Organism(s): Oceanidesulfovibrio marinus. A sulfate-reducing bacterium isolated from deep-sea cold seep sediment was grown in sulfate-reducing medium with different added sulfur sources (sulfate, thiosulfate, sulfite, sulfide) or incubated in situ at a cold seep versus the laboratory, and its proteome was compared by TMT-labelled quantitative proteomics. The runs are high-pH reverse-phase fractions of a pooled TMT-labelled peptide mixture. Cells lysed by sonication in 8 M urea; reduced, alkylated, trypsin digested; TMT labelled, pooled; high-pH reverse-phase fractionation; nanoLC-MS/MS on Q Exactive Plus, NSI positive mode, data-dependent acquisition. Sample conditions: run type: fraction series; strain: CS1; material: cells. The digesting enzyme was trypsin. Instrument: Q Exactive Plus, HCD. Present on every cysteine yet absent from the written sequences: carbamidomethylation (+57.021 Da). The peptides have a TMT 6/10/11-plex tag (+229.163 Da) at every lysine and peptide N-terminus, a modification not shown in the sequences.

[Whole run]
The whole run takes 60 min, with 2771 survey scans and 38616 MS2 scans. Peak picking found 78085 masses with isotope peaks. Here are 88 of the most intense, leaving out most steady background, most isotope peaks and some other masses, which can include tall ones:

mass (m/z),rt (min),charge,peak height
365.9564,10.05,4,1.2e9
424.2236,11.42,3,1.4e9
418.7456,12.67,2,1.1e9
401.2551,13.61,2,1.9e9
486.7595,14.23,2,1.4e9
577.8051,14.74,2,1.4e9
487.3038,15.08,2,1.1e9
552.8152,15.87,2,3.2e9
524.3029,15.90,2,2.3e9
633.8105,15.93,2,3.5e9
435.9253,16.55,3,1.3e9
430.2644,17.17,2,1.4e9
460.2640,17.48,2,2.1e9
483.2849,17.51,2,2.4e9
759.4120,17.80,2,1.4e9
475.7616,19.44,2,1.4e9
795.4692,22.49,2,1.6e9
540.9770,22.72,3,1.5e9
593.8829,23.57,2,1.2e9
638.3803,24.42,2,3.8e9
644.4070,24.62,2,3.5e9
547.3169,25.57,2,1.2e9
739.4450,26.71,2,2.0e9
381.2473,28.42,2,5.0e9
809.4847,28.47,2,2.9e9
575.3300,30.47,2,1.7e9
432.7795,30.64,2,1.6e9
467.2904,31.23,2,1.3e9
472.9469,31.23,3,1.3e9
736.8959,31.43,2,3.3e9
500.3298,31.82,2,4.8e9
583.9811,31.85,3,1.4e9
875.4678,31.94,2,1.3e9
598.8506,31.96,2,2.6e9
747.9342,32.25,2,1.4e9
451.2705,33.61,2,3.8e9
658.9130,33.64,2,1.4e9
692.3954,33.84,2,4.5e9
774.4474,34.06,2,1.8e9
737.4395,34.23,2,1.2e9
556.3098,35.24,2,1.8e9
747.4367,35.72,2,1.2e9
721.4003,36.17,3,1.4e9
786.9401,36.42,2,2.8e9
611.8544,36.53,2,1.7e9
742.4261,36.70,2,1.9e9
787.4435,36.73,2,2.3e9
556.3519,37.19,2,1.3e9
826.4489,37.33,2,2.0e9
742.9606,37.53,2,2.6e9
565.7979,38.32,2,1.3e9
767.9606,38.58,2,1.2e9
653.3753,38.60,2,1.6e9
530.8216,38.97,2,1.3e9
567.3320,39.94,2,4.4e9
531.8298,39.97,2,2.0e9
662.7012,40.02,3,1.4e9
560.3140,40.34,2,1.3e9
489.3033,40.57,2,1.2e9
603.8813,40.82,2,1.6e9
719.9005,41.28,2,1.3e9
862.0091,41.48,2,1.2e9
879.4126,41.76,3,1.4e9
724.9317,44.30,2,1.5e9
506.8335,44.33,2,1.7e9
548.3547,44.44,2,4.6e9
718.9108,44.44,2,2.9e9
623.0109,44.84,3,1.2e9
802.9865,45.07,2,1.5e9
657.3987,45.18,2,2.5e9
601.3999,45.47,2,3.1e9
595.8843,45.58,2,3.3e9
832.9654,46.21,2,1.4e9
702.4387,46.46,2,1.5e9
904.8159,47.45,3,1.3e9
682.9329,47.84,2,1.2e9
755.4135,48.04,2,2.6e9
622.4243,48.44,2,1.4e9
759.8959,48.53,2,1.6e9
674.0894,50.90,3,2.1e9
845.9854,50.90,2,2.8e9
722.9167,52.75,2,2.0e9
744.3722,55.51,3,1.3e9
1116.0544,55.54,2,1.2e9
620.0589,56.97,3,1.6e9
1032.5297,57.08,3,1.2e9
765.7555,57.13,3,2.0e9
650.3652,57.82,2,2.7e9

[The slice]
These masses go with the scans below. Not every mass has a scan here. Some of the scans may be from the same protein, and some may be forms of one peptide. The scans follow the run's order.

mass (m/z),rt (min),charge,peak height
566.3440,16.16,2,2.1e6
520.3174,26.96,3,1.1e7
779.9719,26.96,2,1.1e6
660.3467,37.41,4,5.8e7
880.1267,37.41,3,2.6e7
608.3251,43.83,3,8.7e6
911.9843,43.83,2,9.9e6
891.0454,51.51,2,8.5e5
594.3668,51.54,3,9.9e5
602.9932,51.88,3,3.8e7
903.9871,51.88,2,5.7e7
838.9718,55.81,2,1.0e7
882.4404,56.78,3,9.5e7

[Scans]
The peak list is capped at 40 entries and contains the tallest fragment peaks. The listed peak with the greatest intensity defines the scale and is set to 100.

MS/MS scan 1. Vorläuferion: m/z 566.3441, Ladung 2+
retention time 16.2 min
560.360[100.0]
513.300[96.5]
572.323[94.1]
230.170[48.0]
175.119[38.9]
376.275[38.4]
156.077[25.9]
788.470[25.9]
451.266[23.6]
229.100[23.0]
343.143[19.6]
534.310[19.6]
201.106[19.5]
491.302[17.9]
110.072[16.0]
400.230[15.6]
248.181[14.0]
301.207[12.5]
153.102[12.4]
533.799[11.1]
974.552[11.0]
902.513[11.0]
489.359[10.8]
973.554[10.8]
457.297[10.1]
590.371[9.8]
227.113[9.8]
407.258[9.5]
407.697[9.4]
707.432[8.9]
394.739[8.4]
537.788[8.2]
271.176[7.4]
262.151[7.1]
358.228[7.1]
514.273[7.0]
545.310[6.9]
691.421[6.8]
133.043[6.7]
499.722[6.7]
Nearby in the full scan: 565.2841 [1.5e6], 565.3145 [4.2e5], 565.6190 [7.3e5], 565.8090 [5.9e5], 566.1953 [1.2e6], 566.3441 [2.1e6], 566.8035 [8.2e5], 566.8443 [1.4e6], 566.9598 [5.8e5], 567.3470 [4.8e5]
Best match: AGVDPSK, probability 0.95
From: Diaminopimelate decarboxylase (lysA, A0ABX6NBZ9)
Fragment assignments:
| m/z | ion |
|---|---|
| 230.170 | whole tag |
| 301.207 | b1+ |
| 358.228 | b2+ |
| 376.275 | y1+ |
| 457.297 | b3+ |
| 560.360 | y3+ |
| 572.323 | b4+ |

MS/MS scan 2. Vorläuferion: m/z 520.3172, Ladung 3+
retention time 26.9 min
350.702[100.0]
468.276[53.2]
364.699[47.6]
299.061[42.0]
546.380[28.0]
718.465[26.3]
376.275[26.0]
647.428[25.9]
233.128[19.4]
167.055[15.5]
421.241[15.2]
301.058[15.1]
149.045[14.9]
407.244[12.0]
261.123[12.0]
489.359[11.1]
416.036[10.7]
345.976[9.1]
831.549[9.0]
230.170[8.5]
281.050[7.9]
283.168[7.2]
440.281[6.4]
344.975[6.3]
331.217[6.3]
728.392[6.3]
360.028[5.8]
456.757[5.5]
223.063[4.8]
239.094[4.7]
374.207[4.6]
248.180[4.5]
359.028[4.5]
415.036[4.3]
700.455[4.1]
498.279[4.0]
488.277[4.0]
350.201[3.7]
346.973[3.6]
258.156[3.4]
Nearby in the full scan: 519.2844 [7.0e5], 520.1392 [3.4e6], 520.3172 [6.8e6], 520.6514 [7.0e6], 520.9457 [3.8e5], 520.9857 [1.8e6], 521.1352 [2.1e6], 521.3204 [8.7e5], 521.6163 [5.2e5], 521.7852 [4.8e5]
Best match: THPYIATGLK, probability 0.99
From: Diaminopimelate decarboxylase (lysA, A0ABX6NBZ9)
Fragment assignments:
| m/z | ion |
|---|---|
| 230.170 | whole tag |
| 233.128 | int(PY-CO) |
| 261.123 | int(PY) |
| 283.168 | b3++ |
| 331.217 | b1+ |
| 364.699 | b4++ |
| 374.207 | int(PYI) |
| 376.275 | y1+ |
| 421.241 | b5++ |
| 440.281 | a2+ |
| 456.757 | b6++ |
| 468.276 | b2+ |
| 489.359 | y2+ |
| 498.279 | b7-H2O++ |
| 546.380 | y3+ |
| 647.428 | y4+ |
| 700.455 | y5-H2O+ |
| 718.465 | y5+ |
| 728.392 | b4+ |
| 831.549 | y6+ |

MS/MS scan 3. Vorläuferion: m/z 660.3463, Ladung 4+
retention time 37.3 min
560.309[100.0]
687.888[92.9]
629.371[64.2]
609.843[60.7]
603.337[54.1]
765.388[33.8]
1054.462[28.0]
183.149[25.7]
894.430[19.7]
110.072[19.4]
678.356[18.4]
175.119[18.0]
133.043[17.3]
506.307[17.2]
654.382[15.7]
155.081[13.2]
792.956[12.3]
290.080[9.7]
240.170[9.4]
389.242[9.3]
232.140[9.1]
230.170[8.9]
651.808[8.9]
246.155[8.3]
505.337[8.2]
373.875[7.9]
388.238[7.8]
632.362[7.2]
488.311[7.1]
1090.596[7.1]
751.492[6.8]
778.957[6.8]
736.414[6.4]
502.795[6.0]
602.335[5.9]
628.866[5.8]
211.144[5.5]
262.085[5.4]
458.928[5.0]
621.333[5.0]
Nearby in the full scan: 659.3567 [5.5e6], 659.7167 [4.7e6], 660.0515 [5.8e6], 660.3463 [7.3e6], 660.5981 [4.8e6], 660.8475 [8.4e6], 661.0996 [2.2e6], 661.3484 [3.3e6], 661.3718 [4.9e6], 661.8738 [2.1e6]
Best match: GRPEHVVDVVGPICESGDFLAR, probability 0.99
From: Diaminopimelate decarboxylase (lysA, A0ABX6NBZ9)
Fragment assignments:
| m/z | ion |
|---|---|
| 110.072 | immonium H |
| 133.043 | immonium C(cam) |
| 155.081 | int(GP) |
| 175.119 | y1+ |
| 183.149 | int(PI-CO) |
| 211.144 | int(PI) |
| 230.170 | whole tag |
| 246.155 | y2+ |
| 262.085 | int(CE-CO) |
| 290.080 | int(CE) |
| 373.875 | b8+++ |
| 458.928 | b11+++ |
| 502.795 | b7++ |
| 506.307 | y4+ |
| 560.309 | b8++ |
| 609.843 | b9++ |
| 621.333 | y5+ |
| 678.356 | y6+ |
| 687.888 | b11++ |
| 736.414 | b12++ |
| 765.388 | y7+ |
| 792.956 | b13++ |
| 894.430 | y8+ |
| 1054.462 | y9+ |

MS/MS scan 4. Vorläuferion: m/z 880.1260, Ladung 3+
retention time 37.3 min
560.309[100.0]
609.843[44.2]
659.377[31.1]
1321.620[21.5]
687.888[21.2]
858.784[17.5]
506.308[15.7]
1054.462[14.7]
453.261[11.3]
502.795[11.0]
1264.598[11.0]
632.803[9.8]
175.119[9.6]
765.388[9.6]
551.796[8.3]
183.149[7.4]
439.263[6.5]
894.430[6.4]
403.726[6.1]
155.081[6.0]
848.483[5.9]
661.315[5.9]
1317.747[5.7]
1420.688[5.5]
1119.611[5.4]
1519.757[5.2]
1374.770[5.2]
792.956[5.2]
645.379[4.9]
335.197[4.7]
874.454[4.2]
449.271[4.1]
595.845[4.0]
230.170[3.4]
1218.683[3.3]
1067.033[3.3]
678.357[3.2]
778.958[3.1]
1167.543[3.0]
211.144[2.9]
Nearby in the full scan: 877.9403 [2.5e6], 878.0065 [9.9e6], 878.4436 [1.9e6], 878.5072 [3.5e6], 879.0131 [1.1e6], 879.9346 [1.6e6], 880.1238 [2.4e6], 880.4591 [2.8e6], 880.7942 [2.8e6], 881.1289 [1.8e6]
The same neutral mass as scan 3, at another charge and at about the same time. Recurring here: scan 3's b11++, b13++, y1+, y4+, y6+, y7+, y8+ and y9+.
Best match: GRPEHVVDVVGPICESGDFLAR, probability 0.99
From: Diaminopimelate decarboxylase (lysA, A0ABX6NBZ9)
Fragment assignments:
| m/z | ion |
|---|---|
| 155.081 | int(GP) |
| 175.119 | y1+ |
| 183.149 | int(PI-CO) |
| 211.144 | int(PI) |
| 230.170 | whole tag |
| 335.197 | b4++ |
| 403.726 | b5++ |
| 453.261 | b6++ |
| 502.795 | b7++ |
| 506.308 | y4+ |
| 551.796 | b8-NH3++ |
| 560.309 | b8++ |
| 609.843 | b9++ |
| 632.803 | y11++ |
| 659.377 | b10++ |
| 661.315 | y12++ |
| 678.357 | y6+ |
| 687.888 | b11++ |
| 765.388 | y7+ |
| 792.956 | b13++ |
| 874.454 | p-NH3+++ |
| 894.430 | y8+ |
| 1054.462 | y9+ |
| 1067.033 | b18++ |
| 1119.611 | b8+ |
| 1167.543 | y10+ |
| 1218.683 | b9+ |
| 1264.598 | y11+ |
| 1317.747 | b10+ |
| 1321.620 | y12+ |
| 1374.770 | b11+ |
| 1420.688 | y13+ |
| 1519.757 | y14+ |

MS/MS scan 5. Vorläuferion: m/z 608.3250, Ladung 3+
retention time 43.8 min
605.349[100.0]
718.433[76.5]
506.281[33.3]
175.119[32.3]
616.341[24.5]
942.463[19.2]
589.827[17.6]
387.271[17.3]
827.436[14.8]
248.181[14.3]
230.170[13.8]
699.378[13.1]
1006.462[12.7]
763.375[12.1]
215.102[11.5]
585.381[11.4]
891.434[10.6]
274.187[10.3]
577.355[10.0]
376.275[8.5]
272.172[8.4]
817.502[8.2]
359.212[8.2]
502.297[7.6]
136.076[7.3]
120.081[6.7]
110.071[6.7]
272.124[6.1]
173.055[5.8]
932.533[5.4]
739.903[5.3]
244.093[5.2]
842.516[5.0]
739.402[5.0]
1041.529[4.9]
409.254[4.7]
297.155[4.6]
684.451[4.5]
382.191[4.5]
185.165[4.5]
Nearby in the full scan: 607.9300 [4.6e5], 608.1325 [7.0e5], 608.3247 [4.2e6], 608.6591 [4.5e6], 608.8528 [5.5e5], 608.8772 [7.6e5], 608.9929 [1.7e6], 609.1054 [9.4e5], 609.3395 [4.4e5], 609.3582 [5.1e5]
Best match: EFVIVDGAM(+15.99)NDLVR, probability 0.99
From: Diaminopimelate decarboxylase (lysA, A0ABX6NBZ9)
Fragment assignments:
| m/z | ion |
|---|---|
| 120.081 | immonium F |
| 173.055 | int(DG) |
| 175.119 | y1+ |
| 215.102 | int(VD) |
| 230.170 | whole tag |
| 244.093 | int(DGA) |
| 272.124 | int(VDG) |
| 274.187 | y2+ |
| 359.212 | b1+ |
| 382.191 | y6++ |
| 387.271 | y3+ |
| 502.297 | y4+ |
| 506.281 | b2+ |
| 577.355 | a3+ |
| 605.349 | b3+ |
| 616.341 | y5+ |
| 699.378 | y6-CH4SO+ |
| 718.433 | b4+ |
| 763.375 | y6+ |
| 817.502 | b5+ |
| 827.436 | y8-CH4SO+ |
| 891.434 | y8+ |
| 932.533 | b6+ |
| 942.463 | y9-CH4SO+ |
| 1006.462 | y9+ |
| 1041.529 | y10-CH4SO+ |

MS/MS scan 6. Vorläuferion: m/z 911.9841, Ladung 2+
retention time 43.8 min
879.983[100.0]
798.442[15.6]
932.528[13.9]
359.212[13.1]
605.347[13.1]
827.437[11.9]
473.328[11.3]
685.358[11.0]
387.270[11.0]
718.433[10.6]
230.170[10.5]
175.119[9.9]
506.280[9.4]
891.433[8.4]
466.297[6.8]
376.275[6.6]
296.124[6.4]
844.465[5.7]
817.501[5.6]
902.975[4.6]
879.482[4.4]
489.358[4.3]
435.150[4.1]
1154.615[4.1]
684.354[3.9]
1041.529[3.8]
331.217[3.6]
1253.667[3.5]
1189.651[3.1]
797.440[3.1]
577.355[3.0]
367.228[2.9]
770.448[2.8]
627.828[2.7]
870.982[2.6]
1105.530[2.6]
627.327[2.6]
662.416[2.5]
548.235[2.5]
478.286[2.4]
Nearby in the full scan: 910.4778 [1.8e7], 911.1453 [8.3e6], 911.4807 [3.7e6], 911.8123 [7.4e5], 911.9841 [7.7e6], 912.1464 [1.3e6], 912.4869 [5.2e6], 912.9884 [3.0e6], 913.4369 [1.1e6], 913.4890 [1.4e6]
Same neutral mass as scan 5, at another charge and at about the same time. The peaks in common include scan 5's b2+, b3+, b4+, b5+, b6+, y1+, y3+ and y8+.
Best match: EFVIVDGAM(+15.99)NDLVR, probability 0.99
From: Diaminopimelate decarboxylase (lysA, A0ABX6NBZ9)
Fragment assignments:
| m/z | ion |
|---|---|
| 175.119 | y1+ |
| 230.170 | whole tag |
| 331.217 | a1+ |
| 359.212 | b1+ |
| 387.270 | y3+ |
| 478.286 | a2+ |
| 506.280 | b2+ |
| 577.355 | a3+ |
| 605.347 | b3+ |
| 718.433 | b4+ |
| 817.501 | b5+ |
| 827.437 | y8-CH4SO+ |
| 879.983 | p-CH4SO++ |
| 891.433 | y8+ |
| 902.975 | p-H2O++ |
| 932.528 | b6+ |
| 1041.529 | y10-CH4SO+ |
| 1105.530 | y10+ |
| 1154.615 | y11-CH4SO+ |

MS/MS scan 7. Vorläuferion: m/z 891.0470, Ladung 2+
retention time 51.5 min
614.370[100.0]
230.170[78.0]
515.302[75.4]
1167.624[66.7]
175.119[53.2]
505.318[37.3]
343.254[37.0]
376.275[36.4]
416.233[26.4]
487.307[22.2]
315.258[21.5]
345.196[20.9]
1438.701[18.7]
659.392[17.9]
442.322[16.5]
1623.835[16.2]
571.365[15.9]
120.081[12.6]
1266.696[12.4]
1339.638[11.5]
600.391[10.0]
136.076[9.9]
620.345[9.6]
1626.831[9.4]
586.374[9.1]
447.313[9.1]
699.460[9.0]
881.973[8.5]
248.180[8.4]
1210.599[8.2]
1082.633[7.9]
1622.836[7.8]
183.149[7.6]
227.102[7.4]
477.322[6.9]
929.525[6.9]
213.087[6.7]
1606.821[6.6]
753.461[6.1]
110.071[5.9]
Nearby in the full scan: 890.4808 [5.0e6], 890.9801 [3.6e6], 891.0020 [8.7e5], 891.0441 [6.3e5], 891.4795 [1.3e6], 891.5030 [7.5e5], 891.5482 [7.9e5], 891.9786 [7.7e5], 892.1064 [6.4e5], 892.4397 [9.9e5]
Best match: SGILVTEVLYTK, probability 0.85
From: Diaminopimelate decarboxylase (lysA, A0ABX6NBZ9)
Fragment assignments:
| m/z | ion |
|---|---|
| 136.076 | immonium Y |
| 230.170 | whole tag |
| 376.275 | y1+ |
| 477.322 | y2+ |
| 487.307 | b3+ |
| 600.391 | b4+ |
| 699.460 | b5+ |
| 1082.633 | y7+ |

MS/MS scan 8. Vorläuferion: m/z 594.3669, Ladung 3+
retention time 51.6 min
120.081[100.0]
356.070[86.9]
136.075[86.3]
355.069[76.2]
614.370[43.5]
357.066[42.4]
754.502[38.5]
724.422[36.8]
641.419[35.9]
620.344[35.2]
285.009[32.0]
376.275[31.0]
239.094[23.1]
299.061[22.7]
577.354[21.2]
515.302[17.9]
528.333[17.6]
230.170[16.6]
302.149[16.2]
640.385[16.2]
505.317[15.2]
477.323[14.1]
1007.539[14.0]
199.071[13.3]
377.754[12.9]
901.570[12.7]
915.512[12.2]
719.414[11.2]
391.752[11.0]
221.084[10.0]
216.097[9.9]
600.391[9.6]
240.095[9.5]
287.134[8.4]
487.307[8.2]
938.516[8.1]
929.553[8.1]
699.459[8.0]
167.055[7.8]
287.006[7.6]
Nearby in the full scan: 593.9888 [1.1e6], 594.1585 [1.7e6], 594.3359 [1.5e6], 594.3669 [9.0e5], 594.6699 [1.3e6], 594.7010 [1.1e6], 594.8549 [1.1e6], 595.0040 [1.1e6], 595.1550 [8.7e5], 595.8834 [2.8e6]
The same neutral mass as scan 7, at another charge and at about the same time. Shared peaks include that scan's b3+, b4+, b5+, y1+ and y2+.
Best match: SGILVTEVLYTK, probability 0.90
From: Diaminopimelate decarboxylase (lysA, A0ABX6NBZ9)
Fragment assignments:
| m/z | ion |
|---|---|
| 136.075 | immonium Y |
| 230.170 | whole tag |
| 376.275 | y1+ |
| 477.323 | y2+ |
| 487.307 | b3+ |
| 600.391 | b4+ |
| 640.385 | y3+ |
| 699.459 | b5+ |
| 929.553 | b7+ |

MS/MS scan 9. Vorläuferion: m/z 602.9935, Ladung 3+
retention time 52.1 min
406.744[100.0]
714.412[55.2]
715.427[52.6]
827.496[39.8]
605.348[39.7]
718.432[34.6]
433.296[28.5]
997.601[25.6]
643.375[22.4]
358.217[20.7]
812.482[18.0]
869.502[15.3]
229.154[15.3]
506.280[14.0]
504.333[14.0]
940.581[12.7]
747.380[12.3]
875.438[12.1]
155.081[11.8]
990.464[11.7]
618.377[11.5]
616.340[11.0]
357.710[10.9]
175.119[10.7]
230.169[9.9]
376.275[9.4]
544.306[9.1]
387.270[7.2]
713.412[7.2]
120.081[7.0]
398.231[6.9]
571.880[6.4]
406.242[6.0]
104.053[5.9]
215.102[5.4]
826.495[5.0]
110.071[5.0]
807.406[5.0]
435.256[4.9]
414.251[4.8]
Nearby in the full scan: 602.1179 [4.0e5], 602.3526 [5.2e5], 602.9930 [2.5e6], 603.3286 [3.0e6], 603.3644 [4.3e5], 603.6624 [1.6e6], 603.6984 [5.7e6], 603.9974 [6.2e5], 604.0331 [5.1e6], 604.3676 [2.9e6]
Relative to scan 5, the neutral mass is about 15.99 Da lighter. Shared peaks include scan 5's b2+, b3+, b4+, y1+, y3+ and y5+. Shifted by that mass: scan 5's y6+ to 747.380, y8+ to 875.438, y9+ to 990.464.
Best match: EFVIVDGAMNDLVR, probability 0.99
From: Diaminopimelate decarboxylase (lysA, A0ABX6NBZ9)
Fragment assignments:
| m/z | ion |
|---|---|
| 104.053 | immonium M |
| 120.081 | immonium F |
| 175.119 | y1+ |
| 230.169 | whole tag |
| 387.270 | y3+ |
| 506.280 | b2+ |
| 605.348 | b3+ |
| 616.340 | y5+ |
| 718.432 | b4+ |
| 747.380 | y6+ |
| 875.438 | y8+ |
| 990.464 | y9+ |

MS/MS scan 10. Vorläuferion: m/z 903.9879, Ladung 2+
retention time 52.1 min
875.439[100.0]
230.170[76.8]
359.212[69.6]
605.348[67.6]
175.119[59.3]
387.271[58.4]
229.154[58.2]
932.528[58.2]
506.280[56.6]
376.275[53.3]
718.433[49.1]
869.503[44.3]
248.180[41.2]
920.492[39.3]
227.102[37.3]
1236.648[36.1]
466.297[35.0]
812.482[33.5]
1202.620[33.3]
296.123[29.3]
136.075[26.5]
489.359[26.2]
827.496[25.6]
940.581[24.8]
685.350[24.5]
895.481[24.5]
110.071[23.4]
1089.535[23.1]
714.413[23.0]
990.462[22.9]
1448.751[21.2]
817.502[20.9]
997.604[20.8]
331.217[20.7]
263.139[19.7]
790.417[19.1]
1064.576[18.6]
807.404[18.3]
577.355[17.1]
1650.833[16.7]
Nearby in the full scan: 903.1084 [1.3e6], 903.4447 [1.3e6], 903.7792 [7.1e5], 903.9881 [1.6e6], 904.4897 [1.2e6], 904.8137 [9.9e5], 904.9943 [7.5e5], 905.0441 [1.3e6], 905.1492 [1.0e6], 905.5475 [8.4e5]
Same neutral mass as scan 9, at another charge and at about the same time. Shared peaks include that scan's b2+, b3+, b4+, y1+, y3+, y8+ and y9+.
Best match: EFVIVDGAMNDLVR, probability 0.99
From: Diaminopimelate decarboxylase (lysA, A0ABX6NBZ9)
Fragment assignments:
| m/z | ion |
|---|---|
| 175.119 | y1+ |
| 230.170 | whole tag |
| 331.217 | a1+ |
| 359.212 | b1+ |
| 387.271 | y3+ |
| 506.280 | b2+ |
| 577.355 | a3+ |
| 605.348 | b3+ |
| 718.433 | b4+ |
| 817.502 | b5+ |
| 875.439 | y8+ |
| 932.528 | b6+ |
| 990.462 | y9+ |
| 1089.535 | y10+ |
| 1202.620 | y11+ |
| 1448.751 | y13+ |

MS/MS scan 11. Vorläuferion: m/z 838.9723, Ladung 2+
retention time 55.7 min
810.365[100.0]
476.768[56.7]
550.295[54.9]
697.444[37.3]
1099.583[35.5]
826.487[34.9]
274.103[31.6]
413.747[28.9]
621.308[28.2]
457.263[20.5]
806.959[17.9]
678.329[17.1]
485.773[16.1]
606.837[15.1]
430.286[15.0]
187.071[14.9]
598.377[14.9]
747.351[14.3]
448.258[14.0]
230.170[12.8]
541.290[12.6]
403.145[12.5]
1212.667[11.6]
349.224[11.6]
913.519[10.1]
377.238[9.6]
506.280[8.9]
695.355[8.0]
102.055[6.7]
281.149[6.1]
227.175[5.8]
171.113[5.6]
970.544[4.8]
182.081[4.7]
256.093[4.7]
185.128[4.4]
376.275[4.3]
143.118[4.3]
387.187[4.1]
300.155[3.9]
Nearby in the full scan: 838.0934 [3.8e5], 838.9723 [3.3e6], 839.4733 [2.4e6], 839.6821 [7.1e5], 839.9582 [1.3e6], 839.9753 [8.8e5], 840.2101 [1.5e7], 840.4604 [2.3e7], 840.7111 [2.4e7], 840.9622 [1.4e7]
Best match: SLPAVESGELLAVY, probability 0.99
From: Diaminopimelate decarboxylase (lysA, A0ABX6NBZ9)
Fragment assignments:
| m/z | ion |
|---|---|
| 102.055 | immonium E |
| 182.081 | y1+ |
| 230.170 | whole tag |
| 256.093 | int(ESG-H2O) |
| 274.103 | int(ESG) |
| 281.149 | y2+ |
| 300.155 | int(AVE) |
| 387.187 | int(AVES) |
| 403.145 | int(ESGE) |
| 430.286 | b2+ |
| 598.377 | b4+ |
| 697.444 | b5+ |
| 826.487 | b6+ |
| 913.519 | b7+ |
| 970.544 | b8+ |
| 1099.583 | b9+ |
| 1212.667 | b10+ |

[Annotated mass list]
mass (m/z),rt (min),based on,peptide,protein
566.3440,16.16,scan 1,AGVDPSK,lysA
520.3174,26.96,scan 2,THPYIATGLK,lysA
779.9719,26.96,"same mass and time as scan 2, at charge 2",THPYIATGLK,lysA
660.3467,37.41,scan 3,GRPEHVVDVVGPICESGDFLAR,lysA
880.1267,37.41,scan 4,GRPEHVVDVVGPICESGDFLAR,lysA
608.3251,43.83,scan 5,EFVIVDGAM(+15.99)NDLVR,lysA
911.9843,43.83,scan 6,EFVIVDGAM(+15.99)NDLVR,lysA
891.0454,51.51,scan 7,SGILVTEVLYTK,lysA
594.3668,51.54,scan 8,SGILVTEVLYTK,lysA
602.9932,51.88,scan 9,EFVIVDGAMNDLVR,lysA
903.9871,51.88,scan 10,EFVIVDGAMNDLVR,lysA
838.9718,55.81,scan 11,SLPAVESGELLAVY,lysA
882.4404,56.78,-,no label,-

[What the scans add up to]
- Scans 1, 2, 3, 4, 5, 6, 7, 8, 9, 10 and 11: 6 peptides of Diaminopimelate decarboxylase (lysA, A0ABX6NBZ9). These scans cover residues 92-98, 158-167, 282-293, 299-312, 329-350 and 353-366 of its 418 residues.